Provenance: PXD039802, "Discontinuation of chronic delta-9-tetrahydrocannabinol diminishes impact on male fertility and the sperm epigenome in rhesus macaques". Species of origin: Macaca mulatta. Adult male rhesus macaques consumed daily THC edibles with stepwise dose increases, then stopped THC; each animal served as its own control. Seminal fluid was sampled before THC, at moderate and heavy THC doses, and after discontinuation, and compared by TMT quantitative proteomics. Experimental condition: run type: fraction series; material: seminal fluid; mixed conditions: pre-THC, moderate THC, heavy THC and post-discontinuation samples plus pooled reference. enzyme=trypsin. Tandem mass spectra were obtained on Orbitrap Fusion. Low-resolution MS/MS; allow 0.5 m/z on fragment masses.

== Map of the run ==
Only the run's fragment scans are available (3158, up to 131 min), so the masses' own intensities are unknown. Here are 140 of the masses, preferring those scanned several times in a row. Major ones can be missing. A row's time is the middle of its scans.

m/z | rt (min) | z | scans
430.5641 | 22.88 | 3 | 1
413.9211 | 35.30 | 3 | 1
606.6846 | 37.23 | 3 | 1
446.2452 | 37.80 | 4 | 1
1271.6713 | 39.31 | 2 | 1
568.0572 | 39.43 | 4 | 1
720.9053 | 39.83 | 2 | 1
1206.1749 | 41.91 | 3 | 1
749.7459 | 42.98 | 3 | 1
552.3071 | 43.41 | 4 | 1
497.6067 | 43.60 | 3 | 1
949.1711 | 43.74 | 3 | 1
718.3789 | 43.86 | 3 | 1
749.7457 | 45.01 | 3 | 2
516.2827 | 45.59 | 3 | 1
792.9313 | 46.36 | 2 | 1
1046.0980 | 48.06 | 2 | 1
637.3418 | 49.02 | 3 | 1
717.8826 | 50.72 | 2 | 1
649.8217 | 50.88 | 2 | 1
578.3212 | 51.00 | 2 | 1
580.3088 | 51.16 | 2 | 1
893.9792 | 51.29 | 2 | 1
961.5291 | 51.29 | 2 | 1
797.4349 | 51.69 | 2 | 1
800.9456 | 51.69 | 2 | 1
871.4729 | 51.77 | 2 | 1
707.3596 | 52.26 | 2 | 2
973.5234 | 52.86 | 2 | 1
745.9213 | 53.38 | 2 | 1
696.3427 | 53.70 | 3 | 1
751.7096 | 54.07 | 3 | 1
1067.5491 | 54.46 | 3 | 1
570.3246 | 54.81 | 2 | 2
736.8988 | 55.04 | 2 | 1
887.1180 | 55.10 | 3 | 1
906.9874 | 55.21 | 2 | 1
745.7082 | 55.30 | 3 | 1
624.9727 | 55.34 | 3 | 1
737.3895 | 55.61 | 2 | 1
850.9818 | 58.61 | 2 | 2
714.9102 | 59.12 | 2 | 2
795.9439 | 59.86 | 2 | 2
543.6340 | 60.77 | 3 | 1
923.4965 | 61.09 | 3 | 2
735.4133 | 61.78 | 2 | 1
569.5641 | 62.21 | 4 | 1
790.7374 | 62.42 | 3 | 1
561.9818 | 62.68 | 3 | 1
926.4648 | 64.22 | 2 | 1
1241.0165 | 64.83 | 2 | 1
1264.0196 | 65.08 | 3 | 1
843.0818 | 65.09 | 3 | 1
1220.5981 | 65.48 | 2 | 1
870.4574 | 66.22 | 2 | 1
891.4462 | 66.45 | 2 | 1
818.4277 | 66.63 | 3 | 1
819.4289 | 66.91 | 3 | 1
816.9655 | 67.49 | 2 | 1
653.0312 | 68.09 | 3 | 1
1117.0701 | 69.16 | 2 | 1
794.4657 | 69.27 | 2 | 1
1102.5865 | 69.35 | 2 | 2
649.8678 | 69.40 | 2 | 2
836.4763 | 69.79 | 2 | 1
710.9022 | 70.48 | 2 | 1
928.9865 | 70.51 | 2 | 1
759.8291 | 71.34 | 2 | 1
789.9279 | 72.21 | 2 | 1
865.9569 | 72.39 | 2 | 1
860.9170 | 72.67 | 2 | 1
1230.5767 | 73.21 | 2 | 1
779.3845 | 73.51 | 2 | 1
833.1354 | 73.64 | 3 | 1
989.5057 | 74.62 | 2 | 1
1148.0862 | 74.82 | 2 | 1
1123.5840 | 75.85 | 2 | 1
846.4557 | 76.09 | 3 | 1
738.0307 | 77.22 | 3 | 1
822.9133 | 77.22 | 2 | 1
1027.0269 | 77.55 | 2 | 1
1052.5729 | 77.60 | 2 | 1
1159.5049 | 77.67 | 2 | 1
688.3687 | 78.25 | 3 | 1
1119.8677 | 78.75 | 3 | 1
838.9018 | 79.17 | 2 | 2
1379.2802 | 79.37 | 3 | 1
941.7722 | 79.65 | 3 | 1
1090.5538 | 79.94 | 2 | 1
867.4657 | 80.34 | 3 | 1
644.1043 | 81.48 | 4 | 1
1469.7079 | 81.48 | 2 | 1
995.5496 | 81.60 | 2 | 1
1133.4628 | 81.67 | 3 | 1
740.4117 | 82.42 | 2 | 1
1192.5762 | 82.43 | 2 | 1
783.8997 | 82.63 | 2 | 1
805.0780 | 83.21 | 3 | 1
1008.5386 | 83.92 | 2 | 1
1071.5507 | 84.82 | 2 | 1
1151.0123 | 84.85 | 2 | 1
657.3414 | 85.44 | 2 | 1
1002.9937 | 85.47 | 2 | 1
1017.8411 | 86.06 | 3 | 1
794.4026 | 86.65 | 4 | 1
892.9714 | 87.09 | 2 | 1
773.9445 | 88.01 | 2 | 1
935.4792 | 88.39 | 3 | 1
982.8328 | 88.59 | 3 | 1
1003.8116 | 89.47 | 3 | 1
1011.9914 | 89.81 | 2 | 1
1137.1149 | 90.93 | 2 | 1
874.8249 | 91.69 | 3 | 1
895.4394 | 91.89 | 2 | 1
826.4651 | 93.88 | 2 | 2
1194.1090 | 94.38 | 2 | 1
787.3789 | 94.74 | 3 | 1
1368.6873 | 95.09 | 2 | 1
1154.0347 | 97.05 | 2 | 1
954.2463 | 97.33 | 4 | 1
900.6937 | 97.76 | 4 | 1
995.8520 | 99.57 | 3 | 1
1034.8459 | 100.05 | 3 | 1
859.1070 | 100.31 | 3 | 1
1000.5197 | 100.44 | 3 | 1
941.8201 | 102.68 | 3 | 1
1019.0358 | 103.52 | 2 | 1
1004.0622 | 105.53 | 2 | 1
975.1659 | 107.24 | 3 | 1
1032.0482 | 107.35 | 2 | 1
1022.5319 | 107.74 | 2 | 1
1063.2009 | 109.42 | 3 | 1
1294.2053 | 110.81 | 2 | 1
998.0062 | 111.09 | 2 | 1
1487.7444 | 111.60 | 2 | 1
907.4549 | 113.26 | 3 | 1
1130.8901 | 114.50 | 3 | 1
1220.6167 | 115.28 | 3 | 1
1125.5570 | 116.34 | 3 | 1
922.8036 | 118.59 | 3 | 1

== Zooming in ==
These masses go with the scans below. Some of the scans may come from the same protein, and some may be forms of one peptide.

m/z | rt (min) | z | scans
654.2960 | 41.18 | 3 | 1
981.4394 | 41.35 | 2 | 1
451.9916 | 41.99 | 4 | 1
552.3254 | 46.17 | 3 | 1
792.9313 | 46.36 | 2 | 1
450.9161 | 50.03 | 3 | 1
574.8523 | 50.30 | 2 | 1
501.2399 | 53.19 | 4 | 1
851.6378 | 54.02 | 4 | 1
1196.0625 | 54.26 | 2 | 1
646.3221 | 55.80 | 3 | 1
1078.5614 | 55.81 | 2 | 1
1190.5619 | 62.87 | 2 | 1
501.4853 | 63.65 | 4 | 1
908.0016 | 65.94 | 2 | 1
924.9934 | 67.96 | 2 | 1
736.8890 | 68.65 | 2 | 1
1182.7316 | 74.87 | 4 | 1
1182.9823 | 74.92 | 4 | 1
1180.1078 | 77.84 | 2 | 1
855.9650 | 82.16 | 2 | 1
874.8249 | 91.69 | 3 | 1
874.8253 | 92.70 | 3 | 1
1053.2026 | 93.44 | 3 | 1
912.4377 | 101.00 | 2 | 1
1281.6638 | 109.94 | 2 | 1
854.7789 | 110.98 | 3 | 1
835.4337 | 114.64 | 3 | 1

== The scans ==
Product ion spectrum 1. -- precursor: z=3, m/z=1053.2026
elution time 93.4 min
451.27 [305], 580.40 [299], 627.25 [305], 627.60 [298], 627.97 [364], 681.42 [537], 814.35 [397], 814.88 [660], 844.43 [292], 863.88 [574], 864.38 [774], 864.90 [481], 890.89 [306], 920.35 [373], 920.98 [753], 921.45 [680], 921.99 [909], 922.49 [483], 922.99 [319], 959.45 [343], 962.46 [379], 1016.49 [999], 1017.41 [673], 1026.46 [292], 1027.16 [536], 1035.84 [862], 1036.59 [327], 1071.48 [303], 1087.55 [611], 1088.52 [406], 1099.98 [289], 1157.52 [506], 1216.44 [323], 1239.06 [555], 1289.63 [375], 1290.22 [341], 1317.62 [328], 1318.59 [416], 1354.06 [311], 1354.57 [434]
Rank 1: (tmtpro)-HTGIVTSYDYDAVLTEAGDYTEK(tmtpro) isolated at M+1 (confidence 99%)
From: Beta-galactosidase (GLB1L3, I0FGL5)
Peak annotations: 1016.49: y6 | 1035.84: b16++ | 864.38: b13++ | 920.98: b14++ | 1017.41: y6 iso1 | 814.88: b12++ | 1087.55: y7 | 1239.06: b20++ | 681.42: y3 | 1157.52: b19++ | 1088.52: y7 iso1 | 959.45: y5 | 1317.62: y9 | 1216.44: y8 | 1354.06: b22++ | 451.27: y1 | 1071.48: b17++ | 580.40: y2 | 1026.46: b16-H2O++ | 844.43: y4 | 1099.98: b18++

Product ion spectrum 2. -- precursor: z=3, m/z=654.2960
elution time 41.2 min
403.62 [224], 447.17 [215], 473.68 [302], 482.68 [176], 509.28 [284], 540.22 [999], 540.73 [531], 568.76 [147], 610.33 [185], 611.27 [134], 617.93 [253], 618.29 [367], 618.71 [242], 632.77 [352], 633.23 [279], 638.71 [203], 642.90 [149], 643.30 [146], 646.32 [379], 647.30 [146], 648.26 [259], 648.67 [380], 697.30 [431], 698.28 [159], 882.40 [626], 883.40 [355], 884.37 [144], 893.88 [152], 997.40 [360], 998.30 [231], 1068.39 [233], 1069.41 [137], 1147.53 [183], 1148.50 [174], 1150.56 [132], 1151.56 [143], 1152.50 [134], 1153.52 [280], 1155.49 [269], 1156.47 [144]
Rank 1: (tmtpro)-GFHC(cam)SADGQSC(cam)FQR (confidence 99%)
From: Progranulin (GRN, F7HAN1)
Peak annotations: 540.22: b7++ | 882.40: y7 | 697.30: y5 | 648.67: p-H2O+++ | 646.32: b3 | 618.29: a3 | 997.40: y8 | 883.40: y7 iso1 | 632.77: b9++ | 509.28: b2 | 1155.49: y10 | 1068.39: y9 | 998.30: y8 iso1 | 403.62: b4++ | 447.17: b5++ | 610.33: y4 | 482.68: b6++ | 698.28: y5 iso1 | 893.88: b13++ | 568.76: b8++ | 647.30: b3 iso1 | 1156.47: y10 iso1 | 1069.41: y9 iso1

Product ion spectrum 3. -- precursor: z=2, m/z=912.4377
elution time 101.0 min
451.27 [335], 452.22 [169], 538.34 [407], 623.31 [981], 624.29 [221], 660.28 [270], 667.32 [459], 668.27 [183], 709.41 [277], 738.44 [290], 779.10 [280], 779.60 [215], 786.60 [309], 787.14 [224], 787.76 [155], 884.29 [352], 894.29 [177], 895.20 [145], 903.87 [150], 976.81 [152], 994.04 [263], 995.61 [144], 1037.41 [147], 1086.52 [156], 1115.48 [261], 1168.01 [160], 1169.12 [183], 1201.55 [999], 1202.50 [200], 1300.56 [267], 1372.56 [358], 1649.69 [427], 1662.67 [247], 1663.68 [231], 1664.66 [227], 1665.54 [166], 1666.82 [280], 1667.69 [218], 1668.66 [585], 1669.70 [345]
Rank 1: (tmtpro)-FQETFEDVFSDR (confidence 99%)
From: Tartrate-resistant acid phosphatase type 5 (ACP5, F7GXT7)
Peak annotations: 1201.55: b7 | 623.31: y5 | 1649.69: b11 | 1372.56: y11 | 738.44: y6 | 709.41: b3 | 1300.56: b8 | 1115.48: y9 | 624.29: y5 iso1 | 1202.50: b7 iso1 | 452.22: b1 | 1086.52: b6

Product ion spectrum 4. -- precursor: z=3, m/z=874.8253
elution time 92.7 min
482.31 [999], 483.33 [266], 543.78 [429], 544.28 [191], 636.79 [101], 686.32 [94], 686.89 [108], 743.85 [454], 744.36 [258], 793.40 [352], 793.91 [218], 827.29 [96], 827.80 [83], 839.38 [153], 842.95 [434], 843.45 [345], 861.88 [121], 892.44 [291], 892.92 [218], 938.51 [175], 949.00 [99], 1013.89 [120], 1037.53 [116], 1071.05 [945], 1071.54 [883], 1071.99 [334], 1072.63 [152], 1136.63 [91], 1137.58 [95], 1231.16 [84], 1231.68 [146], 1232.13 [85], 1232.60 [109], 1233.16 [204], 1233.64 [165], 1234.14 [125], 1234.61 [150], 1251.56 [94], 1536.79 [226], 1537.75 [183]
Rank 1: (tmtpro)-K(tmtpro)YADGEVDVVVLEDPLPR (confidence 99%)
From: Amine oxidase (EGK_14339, G7MNG0)
Peak annotations: 482.31: y4 | 1071.05: b14++ | 743.85: b8++ | 842.95: b10++ | 543.78: b4++ | 793.40: b9++ | 892.44: b11++ | 483.33: y4 iso1 | 1536.79: y14 | 1537.75: y14 iso1 | 938.51: y8 | 1233.64: y11-H2O | 839.38: y7 | 861.88: y16++ | 1013.89: b13++ | 1037.53: y9 | 686.89: b7++ | 636.79: b6++ | 949.00: b12++ | 1251.56: y11 | 1136.63: y10

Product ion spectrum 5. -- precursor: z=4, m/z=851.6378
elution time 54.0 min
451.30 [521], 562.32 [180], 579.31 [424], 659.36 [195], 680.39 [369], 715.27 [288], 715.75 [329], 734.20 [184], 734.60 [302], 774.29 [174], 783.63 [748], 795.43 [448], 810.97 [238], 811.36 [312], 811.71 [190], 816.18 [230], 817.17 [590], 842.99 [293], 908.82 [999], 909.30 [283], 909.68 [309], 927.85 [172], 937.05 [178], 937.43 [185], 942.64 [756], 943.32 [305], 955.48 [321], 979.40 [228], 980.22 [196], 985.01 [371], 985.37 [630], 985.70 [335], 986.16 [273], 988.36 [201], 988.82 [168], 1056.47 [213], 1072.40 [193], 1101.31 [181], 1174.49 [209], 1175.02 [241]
Rank 1: (tmtpro)-TQAVC(cam)C(cam)EDHIHC(cam)C(cam)PAGFTC(cam)DTQK(tmtpro) (confidence 99%)
From: Progranulin (GRN, F7HAN1)
Peak annotations: 908.82: b12++ or b20+++ | 942.64: b21+++ | 783.63: b17+++ | 985.37: b22+++ | 817.17: b18+++ | 451.30: y1 | 795.43: y4 | 579.31: y2 | 680.39: y3 | 955.48: y5 | 943.32: y13++ | 734.60: b16+++ | 715.27: b15+++ or y10++ | 1056.47: y6 | 1174.49: b17++ | 988.36: b13++ | 659.36: b13+++ | 1072.40: b15++ | 937.43: y5-H2O | 1101.31: b16++ | 562.32: y2-NH3

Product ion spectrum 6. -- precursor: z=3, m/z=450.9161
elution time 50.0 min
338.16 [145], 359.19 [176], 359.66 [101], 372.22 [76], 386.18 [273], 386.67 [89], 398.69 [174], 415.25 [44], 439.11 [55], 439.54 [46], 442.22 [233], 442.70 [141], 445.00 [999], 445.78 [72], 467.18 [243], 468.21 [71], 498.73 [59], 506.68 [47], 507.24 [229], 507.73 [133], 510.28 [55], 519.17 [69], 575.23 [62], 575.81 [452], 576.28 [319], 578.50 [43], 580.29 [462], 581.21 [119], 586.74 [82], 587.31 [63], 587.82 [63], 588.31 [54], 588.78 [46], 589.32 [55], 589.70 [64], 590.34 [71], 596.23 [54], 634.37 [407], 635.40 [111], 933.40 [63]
Rank 1: (tmtpro)-ITDHLEYR (confidence 99%)
From: Cystatin-11 (EGK_02728, A0A8J8XBF5)
Peak annotations: 445.00: p-H2O+++ | 580.29: y4 | 634.37: b3 | 386.18: b4++ | 467.18: y3 | 507.24: b6++ | 359.19: y5++ | 338.16: y2 | 442.70: b5++ | 581.21: y4 iso1 | 635.40: b3 iso1 | 468.21: y3 iso1 | 933.40: y7

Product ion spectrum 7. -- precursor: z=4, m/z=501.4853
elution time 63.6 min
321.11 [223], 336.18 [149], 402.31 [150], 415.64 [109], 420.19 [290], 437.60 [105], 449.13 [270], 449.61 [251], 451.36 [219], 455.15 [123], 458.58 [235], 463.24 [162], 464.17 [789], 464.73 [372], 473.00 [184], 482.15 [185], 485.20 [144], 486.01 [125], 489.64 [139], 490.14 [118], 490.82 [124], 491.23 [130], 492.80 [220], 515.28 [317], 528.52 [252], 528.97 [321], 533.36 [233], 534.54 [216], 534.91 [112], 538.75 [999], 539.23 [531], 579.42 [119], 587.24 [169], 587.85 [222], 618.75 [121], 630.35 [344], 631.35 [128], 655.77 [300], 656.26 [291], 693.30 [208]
Rank 1: (tmtpro)-N(deam)LC(cam)HMDC(cam)HDLLNR (confidence 98%)
From: Lysozyme E (SPACA5, F7FWH5)
Peak annotations: 538.75: b6++ | 464.17: y7++ | 630.35: y5 | 515.28: y4 | 655.77: y10++ | 420.19: b1 | 533.36: b2 | 693.30: b3 | 587.24: y9++ | 402.31: y3 | 631.35: y5 iso1 | 618.75: b7++ | 415.64: b4++

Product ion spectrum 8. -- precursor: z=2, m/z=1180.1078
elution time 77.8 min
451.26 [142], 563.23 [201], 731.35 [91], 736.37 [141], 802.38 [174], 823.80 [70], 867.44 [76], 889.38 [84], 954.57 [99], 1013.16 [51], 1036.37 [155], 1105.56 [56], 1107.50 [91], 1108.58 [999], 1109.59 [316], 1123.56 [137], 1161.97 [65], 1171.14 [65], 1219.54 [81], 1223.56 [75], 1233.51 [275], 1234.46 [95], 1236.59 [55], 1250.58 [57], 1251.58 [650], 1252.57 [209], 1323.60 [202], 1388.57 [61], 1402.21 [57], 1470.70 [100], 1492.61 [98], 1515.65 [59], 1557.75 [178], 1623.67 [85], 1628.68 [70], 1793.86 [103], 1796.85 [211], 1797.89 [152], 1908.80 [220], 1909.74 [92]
Rank 1: (tmtpro)-EEPAASFSQPGSMGLDK(tmtpro) (confidence 99%)
From: Multiple coagulation factor deficiency 2, ER cargo receptor complex subunit (MCFD2, A0A1D5QCQ7)
Peak annotations: 1108.58: y8 | 1251.58: b9 | 1109.59: y8 iso1 | 1233.51: b9-H2O | 1908.80: b16 | 1796.85: y15 | 1252.57: b9 iso1 | 1323.60: y10 | 563.23: b2 | 1557.75: y12 | 802.38: b5 | 1036.37: b7 | 1797.89: y15 iso1 | 451.26: y1 | 736.37: y4 | 1123.56: b8 | 1793.86: b15 | 1470.70: y11 | 954.57: y6 or y16-H2O++ | 1492.61: b12 | 1234.46: b9-H2O iso1 | 1909.74: b16 iso1 | 731.35: b4 | 1623.67: b13 | 889.38: b6 | 1219.54: y9-NH3 | 867.44: y5 | 1223.56: a9 | 1628.68: y13 | 1171.14: p-H2O++ | 1388.57: b11-NH3 | 1105.56: b8-H2O | 1236.59: y9

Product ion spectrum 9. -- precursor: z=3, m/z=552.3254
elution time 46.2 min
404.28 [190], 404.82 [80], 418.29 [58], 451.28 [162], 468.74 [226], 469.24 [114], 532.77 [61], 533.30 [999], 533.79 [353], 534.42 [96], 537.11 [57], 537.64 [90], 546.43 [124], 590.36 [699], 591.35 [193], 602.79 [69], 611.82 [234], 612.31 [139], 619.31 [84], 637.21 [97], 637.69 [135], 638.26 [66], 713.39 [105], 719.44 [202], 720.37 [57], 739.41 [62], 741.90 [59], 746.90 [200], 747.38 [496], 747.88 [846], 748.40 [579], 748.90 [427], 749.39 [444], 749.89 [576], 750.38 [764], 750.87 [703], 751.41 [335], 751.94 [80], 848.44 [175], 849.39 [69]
Rank 1: (tmtpro)-LGDEETVRK(tmtpro) (confidence 99%)
From: Phosphoglycerate mutase (PGAM1, F7GGM3)
Peak annotations: 533.30: y6++ | 590.36: b3 | 468.74: y5++ | 719.44: b4 | 591.35: b3 iso1 | 404.28: y4++ | 848.44: b5 | 451.28: y1 | 546.43: p-H2O+++ | 619.31: y8++ | 602.79: b8++ | 849.39: b5 iso1 | 418.29: b1 | 720.37: b4 iso1

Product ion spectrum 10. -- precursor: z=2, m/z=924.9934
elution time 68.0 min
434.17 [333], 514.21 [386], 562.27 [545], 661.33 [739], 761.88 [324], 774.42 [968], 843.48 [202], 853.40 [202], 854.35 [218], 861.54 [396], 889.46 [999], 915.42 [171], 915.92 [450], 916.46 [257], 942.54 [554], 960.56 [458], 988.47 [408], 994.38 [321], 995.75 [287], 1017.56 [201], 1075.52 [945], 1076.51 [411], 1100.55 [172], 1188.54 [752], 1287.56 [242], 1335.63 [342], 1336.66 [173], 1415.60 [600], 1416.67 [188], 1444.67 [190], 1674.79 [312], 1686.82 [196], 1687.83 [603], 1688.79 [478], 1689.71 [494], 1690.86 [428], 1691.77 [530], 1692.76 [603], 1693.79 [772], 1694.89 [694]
Rank 1: (tmtpro)-EQVISVGSC(cam)APLER (confidence 99%)
From: Pro-neuregulin-2, membrane-bound isoform (NRG2, F6T2F6)
Peak annotations: 889.46: y8 | 774.42: b4 | 1075.52: y10 | 1188.54: y11 | 661.33: b3 | 1415.60: y13 | 942.54: b6-H2O | 562.27: b2 | 960.56: b6 | 915.92: p-H2O++ | 1076.51: y10 iso1 | 988.47: y9 | 861.54: b5 | 514.21: y4 | 1335.63: b10 | 434.17: b1 | 1674.79: b13 | 1287.56: y12 | 843.48: b5-H2O | 1017.56: b7 | 1416.67: y13 iso1 | 1336.66: b10 iso1

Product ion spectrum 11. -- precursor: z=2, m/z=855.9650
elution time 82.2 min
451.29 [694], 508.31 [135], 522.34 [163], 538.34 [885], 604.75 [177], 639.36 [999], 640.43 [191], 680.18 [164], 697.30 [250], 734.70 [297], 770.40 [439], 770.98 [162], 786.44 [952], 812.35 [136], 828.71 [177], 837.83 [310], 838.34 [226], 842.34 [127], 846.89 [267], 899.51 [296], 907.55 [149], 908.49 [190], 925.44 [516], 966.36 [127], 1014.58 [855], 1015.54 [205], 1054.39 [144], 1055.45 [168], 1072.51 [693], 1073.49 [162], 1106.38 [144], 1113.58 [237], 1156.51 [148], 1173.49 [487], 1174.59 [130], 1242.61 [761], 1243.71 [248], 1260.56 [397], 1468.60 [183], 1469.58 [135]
Rank 1: (tmtpro)-FGNSQSFTSK(tmtpro) (confidence 98%)
From: Methylcytosine dioxygenase TET (EGK_15982, G7MTJ8)
Peak annotations: 639.36: y3 | 786.44: y4 | 538.34: y2 | 1242.61: b9-H2O or y9-NH3 | 451.29: y1 | 1072.51: b7 | 925.44: b6 | 1173.49: b8 | 1260.56: b9 | 846.89: p-H2O++ | 838.34: b5 | 640.43: y3 iso1 | 908.49: b6-NH3 | 1055.45: b7-NH3 | 1073.49: b7 iso1 | 1156.51: b8-NH3 | 1174.59: b8 iso1

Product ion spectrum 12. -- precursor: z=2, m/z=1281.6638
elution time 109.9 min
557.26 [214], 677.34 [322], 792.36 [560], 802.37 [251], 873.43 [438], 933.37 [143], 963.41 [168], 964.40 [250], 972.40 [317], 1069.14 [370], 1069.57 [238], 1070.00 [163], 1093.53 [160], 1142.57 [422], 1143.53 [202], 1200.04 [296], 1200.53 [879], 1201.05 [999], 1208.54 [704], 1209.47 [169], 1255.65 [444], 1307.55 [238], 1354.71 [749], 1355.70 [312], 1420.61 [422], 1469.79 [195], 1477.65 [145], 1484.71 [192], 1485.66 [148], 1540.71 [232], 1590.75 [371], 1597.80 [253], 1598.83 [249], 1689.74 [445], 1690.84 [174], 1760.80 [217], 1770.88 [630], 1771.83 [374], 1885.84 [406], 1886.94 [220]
Rank 1: (tmtpro)-GSLDDTEADVLGLVASGTPDVAR (confidence 99%)
From: Gamma-glutamyltransferase 6 (GGT6, F6U6A4)
Peak annotations: 1354.71: y14 | 1208.54: b9 | 1770.88: y18 | 792.36: b5 | 1689.74: b14 | 1255.65: y13 | 873.43: y9 | 1142.57: y12 | 1420.61: b11 | 1885.84: y19 | 1771.83: y18 iso1 | 1590.75: b13 | 677.34: b4 | 972.40: y10 | 1355.70: y14 iso1 | 802.37: y8 | 1307.55: b10 | 1540.71: y16 | 1760.80: b15 | 557.26: y5 | 1143.53: y12 iso1 | 1469.79: y15 | 1690.84: b14 iso1 | 1209.47: b9 iso1 | 1093.53: b8 | 1477.65: b12

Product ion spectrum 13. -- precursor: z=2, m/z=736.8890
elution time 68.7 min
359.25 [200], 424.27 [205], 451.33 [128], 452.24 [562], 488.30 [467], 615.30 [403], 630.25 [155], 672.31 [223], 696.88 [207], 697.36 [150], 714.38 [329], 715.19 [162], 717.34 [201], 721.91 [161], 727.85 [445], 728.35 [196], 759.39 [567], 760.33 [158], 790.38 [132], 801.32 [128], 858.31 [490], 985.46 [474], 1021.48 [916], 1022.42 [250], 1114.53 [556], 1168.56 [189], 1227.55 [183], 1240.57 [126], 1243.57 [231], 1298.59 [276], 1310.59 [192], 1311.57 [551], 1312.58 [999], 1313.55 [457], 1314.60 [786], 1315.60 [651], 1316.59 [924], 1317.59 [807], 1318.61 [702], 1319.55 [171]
Rank 1: (tmtpro)-FYGSPEELAR (confidence 99%)
From: Amine oxidase (EGK_14339, G7MNG0)
Peak annotations: 1021.48: y9 | 759.39: b4 | 452.24: b1 | 1114.53: b7 | 858.31: y8 | 985.46: b6 | 488.30: y4 | 727.85: p-H2O++ | 615.30: b2 | 714.38: y6 | 1298.59: b9 | 1022.42: y9 iso1 | 672.31: b3 | 424.27: a1 | 359.25: y3 | 1227.55: b8 | 715.19: y6 iso1 | 760.33: b4 iso1 | 697.36: y6-NH3 | 801.32: y7

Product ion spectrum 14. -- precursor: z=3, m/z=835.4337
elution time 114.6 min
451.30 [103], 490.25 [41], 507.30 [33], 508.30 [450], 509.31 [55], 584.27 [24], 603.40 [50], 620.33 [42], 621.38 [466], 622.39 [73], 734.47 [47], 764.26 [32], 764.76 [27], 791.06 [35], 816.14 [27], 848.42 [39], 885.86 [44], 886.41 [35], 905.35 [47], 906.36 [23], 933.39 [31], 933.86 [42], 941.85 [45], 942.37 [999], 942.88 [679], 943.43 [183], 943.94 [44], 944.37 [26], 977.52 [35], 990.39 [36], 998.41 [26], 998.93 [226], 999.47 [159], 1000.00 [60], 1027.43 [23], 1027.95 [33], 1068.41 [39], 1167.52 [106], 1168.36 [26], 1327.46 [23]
Rank 1: (tmtpro)-VEDAGEYVC(cam)EAENILGK(tmtpro) (confidence 99%)
From: Pro-neuregulin-2, membrane-bound isoform (NRG2, F6T2F6)
Peak annotations: 942.37: b14++ | 621.38: y3 | 508.30: y2 | 998.93: b15++ | 1167.52: b8 | 451.30: y1 | 622.39: y3 iso1 | 509.31: y2 iso1 | 603.40: y3-H2O | 734.47: y4 | 905.35: b6 | 885.86: b13++ | 620.33: a3 | 490.25: y2-H2O | 1068.41: b7 | 848.42: y5 | 977.52: y6 | 764.26: b11++ | 933.39: b14-H2O++ | 1168.36: b8 iso1 | 584.27: b8++ | 906.36: b6 iso1 | 1327.46: b9 | 1027.43: b16++

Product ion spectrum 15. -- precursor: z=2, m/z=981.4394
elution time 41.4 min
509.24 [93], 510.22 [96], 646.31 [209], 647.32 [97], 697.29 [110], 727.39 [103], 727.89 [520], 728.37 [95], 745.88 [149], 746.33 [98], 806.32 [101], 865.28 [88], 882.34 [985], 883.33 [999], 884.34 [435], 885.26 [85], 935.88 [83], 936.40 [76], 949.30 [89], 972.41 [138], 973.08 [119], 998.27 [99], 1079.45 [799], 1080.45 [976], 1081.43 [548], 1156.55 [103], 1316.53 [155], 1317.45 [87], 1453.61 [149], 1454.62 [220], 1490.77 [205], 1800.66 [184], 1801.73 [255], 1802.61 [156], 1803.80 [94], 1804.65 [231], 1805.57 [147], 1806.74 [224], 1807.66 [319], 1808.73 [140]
Compared with scan 2, the neutral mass is about 1.00 Da heavier. Shared peaks include that scan's b2, b3 and y5.
Rank 1: (tmtpro)-GFHC(cam)SADGQ(deam)SC(cam)FQR (confidence 70%) / (tmtpro)-GFHC(cam)SADGQSC(cam)FQ(deam)R (confidence 10%)
From: Progranulin (GRN, F7HAN1), if the peptide is right
Peak annotations for the leading candidate: 883.33: y7 | 1079.45: b7 | 884.34: y7 iso1 | 646.31: b3 | 1316.53: y11 | 1453.61: y12 | 972.41: p-H2O++ | 697.29: y5 | 727.39: y12++ | 1156.55: y10 | 806.32: b4 | 998.27: y8 | 647.32: b3 iso1 | 509.24: b2 | 865.28: y7-H2O or a5 | 1317.45: y11 iso1 | 936.40: a6

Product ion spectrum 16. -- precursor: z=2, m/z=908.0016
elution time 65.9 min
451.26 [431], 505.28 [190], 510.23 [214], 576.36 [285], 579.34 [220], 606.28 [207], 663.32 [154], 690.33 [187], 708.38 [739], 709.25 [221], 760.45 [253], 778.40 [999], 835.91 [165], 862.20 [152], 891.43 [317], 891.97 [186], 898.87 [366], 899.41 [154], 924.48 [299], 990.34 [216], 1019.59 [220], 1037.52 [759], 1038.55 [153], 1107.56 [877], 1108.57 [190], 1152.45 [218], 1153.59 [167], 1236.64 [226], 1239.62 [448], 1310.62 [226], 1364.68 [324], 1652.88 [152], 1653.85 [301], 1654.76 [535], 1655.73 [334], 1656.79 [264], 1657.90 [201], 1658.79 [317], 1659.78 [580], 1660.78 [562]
Rank 1: (tmtpro)-SLASDITDEQK(tmtpro) (confidence 99%)
From: Ribosyldihydronicotinamide dehydrogenase [quinone] (NQO2, H9EXS0)
Peak annotations: 778.40: b5 | 1107.56: b8 | 1037.52: y6 | 708.38: y3 | 1239.62: y8 | 451.26: y1 | 898.87: p-H2O++ | 1364.68: b10 | 891.43: b6 | 924.48: y5 | 576.36: b3 | 760.45: b5-H2O | 1236.64: b9 | 1310.62: y9 | 709.25: y3 iso1 | 1019.59: y6-H2O | 579.34: y2 | 1152.45: y7 | 510.23: y6-H2O++ | 1108.57: b8 iso1 | 505.28: b2 | 690.33: y3-H2O | 1153.59: y7 iso1 | 663.32: b4 | 1038.55: y6 iso1

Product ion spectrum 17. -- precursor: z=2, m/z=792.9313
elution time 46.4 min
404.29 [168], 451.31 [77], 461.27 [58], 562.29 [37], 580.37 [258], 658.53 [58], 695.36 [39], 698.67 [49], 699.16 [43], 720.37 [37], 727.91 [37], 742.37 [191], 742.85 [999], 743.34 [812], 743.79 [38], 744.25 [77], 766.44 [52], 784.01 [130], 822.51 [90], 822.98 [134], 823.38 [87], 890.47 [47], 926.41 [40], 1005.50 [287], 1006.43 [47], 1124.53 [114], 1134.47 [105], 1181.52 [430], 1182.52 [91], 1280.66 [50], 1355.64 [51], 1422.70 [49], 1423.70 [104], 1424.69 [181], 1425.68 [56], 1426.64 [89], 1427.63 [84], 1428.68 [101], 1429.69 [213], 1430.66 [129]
Rank 1: (tmtpro)-VGPTC(cam)ADEK(tmtpro) (confidence 99%)
From: Agrin (AGRN, A0A1D5QLN8)
Peak annotations: 1181.52: y8 | 1005.50: b7 | 580.37: y2 | 404.29: b1 | 784.01: p-H2O++ | 1124.53: y7 | 1134.47: b8 | 1182.52: y8 iso1 | 451.31: y1 | 461.27: b2 | 766.44: y4 | 890.47: b6 | 1006.43: b7 iso1 | 926.41: y5 | 695.36: y3 | 562.29: y2-H2O

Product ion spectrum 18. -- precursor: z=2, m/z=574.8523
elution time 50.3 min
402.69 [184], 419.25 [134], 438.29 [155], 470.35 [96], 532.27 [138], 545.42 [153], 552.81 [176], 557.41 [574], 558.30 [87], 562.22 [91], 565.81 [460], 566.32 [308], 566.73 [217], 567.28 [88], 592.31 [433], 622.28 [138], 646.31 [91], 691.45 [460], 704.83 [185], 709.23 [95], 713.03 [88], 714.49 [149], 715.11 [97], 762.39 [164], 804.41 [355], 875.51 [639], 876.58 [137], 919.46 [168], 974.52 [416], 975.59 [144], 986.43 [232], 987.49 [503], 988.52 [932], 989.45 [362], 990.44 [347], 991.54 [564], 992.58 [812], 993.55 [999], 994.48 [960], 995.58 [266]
Rank 1: (tmtpro)-GTEVLAVR (confidence 99%)
From: Nucleotide exchange factor SIL1 (SIL1, A0A1D5Q250)
Peak annotations: 875.51: b6 | 557.41: y5 | 565.81: p-H2O++ | 691.45: b4 | 592.31: b3 | 974.52: b7 | 804.41: b5 | 975.59: b7 iso1 | 876.58: b6 iso1 | 558.30: y5 iso1

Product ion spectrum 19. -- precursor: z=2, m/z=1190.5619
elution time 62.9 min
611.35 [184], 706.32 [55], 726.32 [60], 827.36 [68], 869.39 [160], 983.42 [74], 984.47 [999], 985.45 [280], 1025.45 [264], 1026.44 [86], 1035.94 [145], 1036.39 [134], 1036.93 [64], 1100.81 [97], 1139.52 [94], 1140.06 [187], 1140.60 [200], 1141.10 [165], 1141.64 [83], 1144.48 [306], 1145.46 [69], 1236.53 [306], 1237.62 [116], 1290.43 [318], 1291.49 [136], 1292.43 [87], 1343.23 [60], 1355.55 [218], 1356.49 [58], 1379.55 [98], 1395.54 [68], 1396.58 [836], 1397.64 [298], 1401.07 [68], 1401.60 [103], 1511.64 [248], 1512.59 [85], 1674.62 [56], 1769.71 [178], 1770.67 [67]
Rank 1: (tmtpro)-LFMEVC(cam)RNC(cam)SAVLC(cam)C(cam)R isolated at M+1 (confidence 50%) / (tmtpro)-LFMEVC(cam)RN(deam)C(cam)SAVLC(cam)C(cam)R (confidence 10%)
Deamidation and a 13C precursor both add about 1 Da.
From: Phospholipid-transporting ATPase (ATP11B, H9ET40), if the peptide is right
Peak annotations for the leading candidate: 1025.45: y8 | 1139.52: y9 | 1026.44: y8 iso1

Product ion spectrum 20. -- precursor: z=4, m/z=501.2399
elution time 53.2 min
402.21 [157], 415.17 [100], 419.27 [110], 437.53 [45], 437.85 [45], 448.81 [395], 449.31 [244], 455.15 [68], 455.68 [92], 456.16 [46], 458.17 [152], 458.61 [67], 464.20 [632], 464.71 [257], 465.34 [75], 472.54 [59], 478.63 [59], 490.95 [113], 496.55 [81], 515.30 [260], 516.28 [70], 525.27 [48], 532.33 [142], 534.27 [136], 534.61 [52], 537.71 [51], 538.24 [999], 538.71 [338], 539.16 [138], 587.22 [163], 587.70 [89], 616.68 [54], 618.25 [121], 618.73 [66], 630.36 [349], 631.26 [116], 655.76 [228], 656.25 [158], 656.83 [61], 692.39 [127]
Compared with scan 7, this peptide measures about 0.98 Da lighter. Recurring here: that scan's b4++, y3, y4, y5, y7++, y9++ and y10++.
Rank 1: (tmtpro)-NLC(cam)HMDC(cam)HDLLNR (confidence 99%)
From: Lysozyme E (SPACA5, F7FWH5)
Peak annotations: 538.24: b6++ | 464.20: y7++ | 630.36: y5 | 515.30: y4 | 655.76: y10++ | 587.22: y9++ | 402.21: y3 | 532.33: b2 | 692.39: b3 | 618.25: b7++ | 631.26: y5 iso1 | 419.27: b1 | 415.17: b4++ | 516.28: y4 iso1

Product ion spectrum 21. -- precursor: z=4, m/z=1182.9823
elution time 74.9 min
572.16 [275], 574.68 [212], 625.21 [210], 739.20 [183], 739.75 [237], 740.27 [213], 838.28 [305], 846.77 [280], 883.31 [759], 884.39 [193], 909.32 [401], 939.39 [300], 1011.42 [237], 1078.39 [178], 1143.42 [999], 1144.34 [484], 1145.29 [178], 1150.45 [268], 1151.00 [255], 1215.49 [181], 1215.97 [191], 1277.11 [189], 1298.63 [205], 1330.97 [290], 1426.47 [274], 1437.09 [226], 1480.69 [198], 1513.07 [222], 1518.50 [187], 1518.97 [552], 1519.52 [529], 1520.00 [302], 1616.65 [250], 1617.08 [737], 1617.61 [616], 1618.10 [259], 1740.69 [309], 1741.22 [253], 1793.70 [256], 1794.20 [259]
Rank 1: (tmtpro)-DMGC(cam)DQHTSC(cam)PVGQTC(cam)C(cam)PSLGGGWAC(cam)C(cam)QLPHAVC(cam)C(cam)EDR isolated at M+1 (confidence 65%) / (tmtpro)-DMGC(cam)DQHTSC(cam)PVGQTC(cam)C(cam)PSLGGGWAC(cam)C(cam)Q(deam)LPHAVC(cam)C(cam)EDR (confidence 15%) / (tmtpro)-DMGC(cam)DQHTSC(cam)PVGQ(deam)TC(cam)C(cam)PSLGGGWAC(cam)C(cam)QLPHAVC(cam)C(cam)EDR (confidence 5%)
Deamidation and a 13C precursor both add about 1 Da.
From: Progranulin (GRN, F7HAN1)
Peak annotations for the leading candidate: 1143.42: y9 | 883.31: b5 | 1617.08: y28++ | 1144.34: y9 iso1 | 909.32: y7 | 1740.69: y30++ | 838.28: y6 | 939.39: b14++ | 846.77: b12++ | 572.16: y9++ | 1426.47: y24++ | 1150.45: b17++ | 1793.70: b29++ | 1011.42: b6 | 1437.09: y37+++ | 1513.07: b25++ | 740.27: a4 | 574.68: b7++ | 625.21: b8++ | 1298.63: b20++ | 884.39: b5 iso1 | 1215.97: y21++ | 1518.50: y26++ | 739.20: y5 | 1078.39: y28+++

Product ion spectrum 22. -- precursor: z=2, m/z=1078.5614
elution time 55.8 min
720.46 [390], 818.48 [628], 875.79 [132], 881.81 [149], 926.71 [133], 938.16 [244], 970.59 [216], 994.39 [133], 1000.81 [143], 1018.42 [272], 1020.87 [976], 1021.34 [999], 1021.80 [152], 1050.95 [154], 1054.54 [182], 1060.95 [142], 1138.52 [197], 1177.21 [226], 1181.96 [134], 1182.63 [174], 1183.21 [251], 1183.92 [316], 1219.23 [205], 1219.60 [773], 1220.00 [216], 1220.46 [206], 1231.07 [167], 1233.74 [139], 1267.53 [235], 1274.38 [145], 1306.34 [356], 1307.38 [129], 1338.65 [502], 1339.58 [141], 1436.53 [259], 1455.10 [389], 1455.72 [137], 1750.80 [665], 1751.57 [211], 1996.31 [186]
Rank 1: (tmtpro)-TPSLDAEGSNC(cam)PATK(tmtpro) (confidence 90%)
From: Agrin (AGRN, A0A1D5QLN8)
Peak annotations: 1750.80: y14 | 818.48: b5 | 1338.65: y10 | 720.46: y4 | 1018.42: b7 | 1436.53: b11 | 1267.53: y9 | 1138.52: y8 | 1339.58: y10 iso1 | 994.39: y6 | 875.79: y14++

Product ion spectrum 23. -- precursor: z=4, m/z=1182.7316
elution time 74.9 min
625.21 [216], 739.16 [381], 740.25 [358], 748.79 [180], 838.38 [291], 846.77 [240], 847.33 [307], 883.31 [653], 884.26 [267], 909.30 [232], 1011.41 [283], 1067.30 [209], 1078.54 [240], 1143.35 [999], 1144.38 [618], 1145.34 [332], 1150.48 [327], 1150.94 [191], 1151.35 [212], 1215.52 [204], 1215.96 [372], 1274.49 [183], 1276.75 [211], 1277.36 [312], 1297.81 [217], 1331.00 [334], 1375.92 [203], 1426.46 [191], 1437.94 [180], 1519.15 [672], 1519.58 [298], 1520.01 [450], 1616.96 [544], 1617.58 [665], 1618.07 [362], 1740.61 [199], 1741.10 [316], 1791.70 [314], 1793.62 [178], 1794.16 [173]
Rank 1: (tmtpro)-DMGC(cam)DQHTSC(cam)PVGQTC(cam)C(cam)PSLGGGWAC(cam)C(cam)QLPHAVC(cam)C(cam)EDR (confidence 90%)
From: Progranulin (GRN, F7HAN1)
Peak annotations: 1143.35: y9 | 883.31: b5 | 1144.38: y9 iso1 | 1616.96: y28++ | 739.16: y5 | 1215.96: y21++ | 847.33: b12++ | 838.38: y6 | 1011.41: b6 | 884.26: b5 iso1 | 909.30: y7 | 1297.81: b32+++ | 625.21: b8++ | 1740.61: y30++ | 1426.46: y24++ | 748.79: b10++ | 1793.62: b29++

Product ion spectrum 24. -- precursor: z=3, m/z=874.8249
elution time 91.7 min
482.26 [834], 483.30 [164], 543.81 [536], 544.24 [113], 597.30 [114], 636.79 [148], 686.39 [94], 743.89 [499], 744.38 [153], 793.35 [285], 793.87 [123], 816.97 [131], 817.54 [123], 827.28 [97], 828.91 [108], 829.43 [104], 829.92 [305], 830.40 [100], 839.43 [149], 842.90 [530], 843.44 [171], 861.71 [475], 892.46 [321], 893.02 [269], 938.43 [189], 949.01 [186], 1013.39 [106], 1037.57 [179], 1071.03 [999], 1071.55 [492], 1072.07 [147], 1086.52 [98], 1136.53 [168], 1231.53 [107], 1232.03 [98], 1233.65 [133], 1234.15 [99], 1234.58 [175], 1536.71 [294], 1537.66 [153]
Same precursor as scan 4. Shared peaks include that scan's b14++, y4, y7, y8, y9, y10, y14 and y16++.
Rank 1: (tmtpro)-K(tmtpro)YADGEVDVVVLEDPLPR (confidence 99%)
From: Amine oxidase (EGK_14339, G7MNG0)
Peak annotations: 1071.03: b14++ | 482.26: y4 | 543.81: b4++ | 842.90: b10++ | 743.89: b8++ | 861.71: y16++ | 892.46: b11++ | 1536.71: y14 | 793.35: b9++ | 938.43: y8 | 949.01: b12++ | 1037.57: y9 | 1234.58: y11-NH3 | 1136.53: y10 | 483.30: y4 iso1 | 1537.66: y14 iso1 | 839.43: y7 | 636.79: b6++ | 1233.65: y11-H2O | 817.54: y15-H2O++ | 597.30: y5 | 1013.39: b13++ | 1086.52: b4 | 686.39: b7++

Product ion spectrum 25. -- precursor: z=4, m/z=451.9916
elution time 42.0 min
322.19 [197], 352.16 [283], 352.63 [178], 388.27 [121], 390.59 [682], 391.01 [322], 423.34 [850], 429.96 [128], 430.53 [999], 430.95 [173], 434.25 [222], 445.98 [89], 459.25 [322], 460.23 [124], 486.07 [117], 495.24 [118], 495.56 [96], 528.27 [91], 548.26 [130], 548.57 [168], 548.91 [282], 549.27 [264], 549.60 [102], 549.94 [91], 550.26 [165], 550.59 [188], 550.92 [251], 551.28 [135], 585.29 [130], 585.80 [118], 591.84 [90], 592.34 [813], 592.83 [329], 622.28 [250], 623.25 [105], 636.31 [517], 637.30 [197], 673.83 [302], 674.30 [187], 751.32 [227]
Rank 1: (tmtpro)-ESDDK(tmtpro)YHFR (confidence 99%)
From: Cystatin-11 (EGK_02728, A0A8J8XBF5)
Peak annotations: 592.34: b5++ | 390.59: y6+++ | 636.31: b3 | 459.25: y3 | 673.83: b6++ | 622.28: y4 | 751.32: b4 | 434.25: b1 | 637.30: b3 iso1 | 322.19: y2 | 585.29: y6++ | 460.23: y3 iso1 | 623.25: y4 iso1 | 528.27: y5++

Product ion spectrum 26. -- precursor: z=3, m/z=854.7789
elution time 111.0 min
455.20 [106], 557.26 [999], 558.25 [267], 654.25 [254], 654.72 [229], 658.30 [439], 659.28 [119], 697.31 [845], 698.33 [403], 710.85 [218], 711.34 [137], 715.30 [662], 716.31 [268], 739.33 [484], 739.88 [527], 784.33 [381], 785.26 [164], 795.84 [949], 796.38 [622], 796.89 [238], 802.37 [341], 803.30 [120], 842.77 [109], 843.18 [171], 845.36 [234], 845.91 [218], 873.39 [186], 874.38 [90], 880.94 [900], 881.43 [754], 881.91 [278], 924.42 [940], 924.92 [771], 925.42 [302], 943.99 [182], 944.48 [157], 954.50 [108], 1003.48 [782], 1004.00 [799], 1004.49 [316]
The same neutral mass as scan 12, at another charge. Shared peaks include that scan's y5, y8 and y9.
Rank 1: (tmtpro)-GSLDDTEADVLGLVASGTPDVAR (confidence 60%)
From: Gamma-glutamyltransferase 6 (GGT6, F6U6A4), if the peptide is right
Peak annotations: 557.26: y5 | 795.84: b13++ | 924.42: b16++ | 880.94: b15++ | 1004.00: b18++ | 715.30: y7 | 739.33: b12++ | 658.30: y6 | 802.37: y8 | 716.31: y7 iso1 | 558.25: y5 iso1 | 845.36: b14++ | 710.85: b11++ | 873.39: y9 | 803.30: y8 iso1 | 954.50: y10-H2O | 874.38: y9 iso1

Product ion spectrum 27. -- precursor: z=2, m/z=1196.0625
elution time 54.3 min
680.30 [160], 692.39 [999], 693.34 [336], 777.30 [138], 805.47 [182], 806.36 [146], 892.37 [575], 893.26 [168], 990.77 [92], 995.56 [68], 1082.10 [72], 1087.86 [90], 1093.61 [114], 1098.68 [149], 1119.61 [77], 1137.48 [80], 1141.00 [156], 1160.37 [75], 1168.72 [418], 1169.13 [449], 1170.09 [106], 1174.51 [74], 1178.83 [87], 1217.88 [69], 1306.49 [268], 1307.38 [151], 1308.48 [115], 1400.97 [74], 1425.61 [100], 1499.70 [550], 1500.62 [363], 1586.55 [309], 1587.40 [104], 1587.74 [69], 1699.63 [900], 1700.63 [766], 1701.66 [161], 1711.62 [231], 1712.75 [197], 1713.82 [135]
Rank 1: (tmtpro)-SQC(cam)PDGSTC(cam)C(cam)ELPSGK(tmtpro) (confidence 90%)
From: Progranulin (GRN, F7HAN1)
Peak annotations: 692.39: y4 | 1699.63: b12 | 1700.63: b12 iso1 | 892.37: b5 | 1499.70: y11 | 1500.62: y11 iso1 | 693.34: y4 iso1 | 1586.55: b11 | 1711.62: y13 | 1712.75: y13 iso1 | 805.47: y5 | 893.26: b5 iso1 | 680.30: b3 | 777.30: b4 | 1587.40: b11 iso1 | 1425.61: y10-NH3 | 1137.48: b8 | 1119.61: b8-H2O

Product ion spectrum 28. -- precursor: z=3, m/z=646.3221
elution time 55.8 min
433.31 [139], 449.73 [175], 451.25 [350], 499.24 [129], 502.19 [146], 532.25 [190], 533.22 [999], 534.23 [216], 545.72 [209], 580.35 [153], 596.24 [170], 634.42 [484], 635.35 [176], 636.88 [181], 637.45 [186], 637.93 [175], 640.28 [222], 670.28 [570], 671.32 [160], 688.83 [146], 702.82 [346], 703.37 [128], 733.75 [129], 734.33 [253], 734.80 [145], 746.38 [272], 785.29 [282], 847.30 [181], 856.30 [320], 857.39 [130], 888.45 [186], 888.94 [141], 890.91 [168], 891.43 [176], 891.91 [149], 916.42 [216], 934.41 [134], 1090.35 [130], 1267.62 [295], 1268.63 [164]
Rank 1: (tmtpro)-QVDVTSFADHPC(cam)TR (confidence 99%)
From: Agrin (AGRN, A0A1D5QLN8)
Peak annotations: 533.22: y4 | 670.28: y5 | 634.42: b9++ | 702.82: b10++ | 856.30: y7 | 1267.62: b9 | 785.29: y6 | 746.38: b4 | 640.28: p-H2O+++ | 534.23: y4 iso1 | 916.42: b6-H2O | 545.72: y9++ | 532.25: b2 | 847.30: b5 | 636.88: y11-H2O++ | 596.24: y10++ | 1268.63: b9 iso1 | 671.32: y5 iso1 | 502.19: y8++ | 433.31: b1 | 934.41: b6 | 857.39: y7 iso1 | 1090.35: y9

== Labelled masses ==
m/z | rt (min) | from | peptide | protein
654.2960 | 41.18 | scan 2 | (tmtpro)-GFHC(cam)SADGQSC(cam)FQR | GRN
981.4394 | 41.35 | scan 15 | (tmtpro)-GFHC(cam)SADGQ(deam)SC(cam)FQR (uncertain) | GRN, if the peptide is right
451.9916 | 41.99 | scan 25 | (tmtpro)-ESDDK(tmtpro)YHFR | Cystatin-11 (A0A8J8XBF5)
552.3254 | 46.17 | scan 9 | (tmtpro)-LGDEETVRK(tmtpro) | PGAM1
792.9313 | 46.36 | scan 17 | (tmtpro)-VGPTC(cam)ADEK(tmtpro) | AGRN
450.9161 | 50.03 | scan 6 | (tmtpro)-ITDHLEYR | Cystatin-11 (A0A8J8XBF5)
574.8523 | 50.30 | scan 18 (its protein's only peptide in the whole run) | (tmtpro)-GTEVLAVR | SIL1 (rests on one peptide)
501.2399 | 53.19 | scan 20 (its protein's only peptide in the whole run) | (tmtpro)-NLC(cam)HMDC(cam)HDLLNR | SPACA5 (rests on one peptide)
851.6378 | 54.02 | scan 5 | (tmtpro)-TQAVC(cam)C(cam)EDHIHC(cam)C(cam)PAGFTC(cam)DTQK(tmtpro) | GRN
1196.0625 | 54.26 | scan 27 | (tmtpro)-SQC(cam)PDGSTC(cam)C(cam)ELPSGK(tmtpro) | GRN
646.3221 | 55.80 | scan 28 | (tmtpro)-QVDVTSFADHPC(cam)TR | AGRN
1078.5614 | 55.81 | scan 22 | (tmtpro)-TPSLDAEGSNC(cam)PATK(tmtpro) | AGRN
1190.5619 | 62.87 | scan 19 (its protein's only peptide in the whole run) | (tmtpro)-LFMEVC(cam)RNC(cam)SAVLC(cam)C(cam)R isolated at M+1 (uncertain) | ATP11B, if the peptide is right (rests on one peptide)
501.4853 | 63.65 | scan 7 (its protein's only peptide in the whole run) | (tmtpro)-N(deam)LC(cam)HMDC(cam)HDLLNR | SPACA5 (rests on one peptide)
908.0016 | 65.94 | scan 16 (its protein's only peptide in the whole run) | (tmtpro)-SLASDITDEQK(tmtpro) | NQO2 (rests on one peptide)
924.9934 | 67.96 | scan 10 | (tmtpro)-EQVISVGSC(cam)APLER | NRG2
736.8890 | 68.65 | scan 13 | (tmtpro)-FYGSPEELAR | Amine oxidase (G7MNG0)
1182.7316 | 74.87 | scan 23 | (tmtpro)-DMGC(cam)DQHTSC(cam)PVGQTC(cam)C(cam)PSLGGGWAC(cam)C(cam)QLPHAVC(cam)C(cam)EDR | GRN
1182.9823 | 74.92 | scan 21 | (tmtpro)-DMGC(cam)DQHTSC(cam)PVGQTC(cam)C(cam)PSLGGGWAC(cam)C(cam)QLPHAVC(cam)C(cam)EDR isolated at M+1 (uncertain) | GRN
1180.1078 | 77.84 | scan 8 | (tmtpro)-EEPAASFSQPGSMGLDK(tmtpro) | MCFD2
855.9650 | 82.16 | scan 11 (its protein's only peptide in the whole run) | (tmtpro)-FGNSQSFTSK(tmtpro) | Methylcytosine dioxygenase TET (G7MTJ8) (rests on one peptide)
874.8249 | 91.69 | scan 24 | (tmtpro)-K(tmtpro)YADGEVDVVVLEDPLPR | Amine oxidase (G7MNG0)
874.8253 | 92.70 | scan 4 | (tmtpro)-K(tmtpro)YADGEVDVVVLEDPLPR | Amine oxidase (G7MNG0)
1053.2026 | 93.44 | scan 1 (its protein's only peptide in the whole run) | (tmtpro)-HTGIVTSYDYDAVLTEAGDYTEK(tmtpro) isolated at M+1 | GLB1L3 (rests on one peptide)
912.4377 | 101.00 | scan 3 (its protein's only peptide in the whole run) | (tmtpro)-FQETFEDVFSDR | ACP5 (rests on one peptide)
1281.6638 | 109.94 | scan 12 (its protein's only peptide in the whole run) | (tmtpro)-GSLDDTEADVLGLVASGTPDVAR | GGT6 (rests on one peptide)
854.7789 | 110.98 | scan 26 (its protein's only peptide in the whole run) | (tmtpro)-GSLDDTEADVLGLVASGTPDVAR (uncertain) | GGT6, if the peptide is right (rests on one peptide)
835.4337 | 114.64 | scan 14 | (tmtpro)-VEDAGEYVC(cam)EAENILGK(tmtpro) | NRG2

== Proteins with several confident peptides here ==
- Scans 2, 5, 21, 23 and 27: 4 peptides of Progranulin (GRN, F7HAN1). These scans cover residues 102-115, 213-228, 310-332 and 441-478 of its 593 residues. Scan 15 may belong here too.
- Scans 4, 13 and 24: 2 peptides of Amine oxidase (EGK_14339, G7MNG0). These scans cover residues 246-273 of its 755 residues.
- Scans 6 and 25: 2 peptides of Cystatin-11 (EGK_02728, A0A8J8XBF5). These scans cover residues 58-66 and 77-84 of its 138 residues.
- Scans 10 and 14: 2 peptides of Pro-neuregulin-2, membrane-bound isoform (NRG2, F6T2F6). These scans cover residues 175-188 and 301-317 of its 851 residues.
- Scans 17, 22 and 28: 3 peptides of Agrin (AGRN, A0A1D5QLN8). These scans cover residues 1117-1131, 1580-1588 and 1810-1823 of its 2067 residues.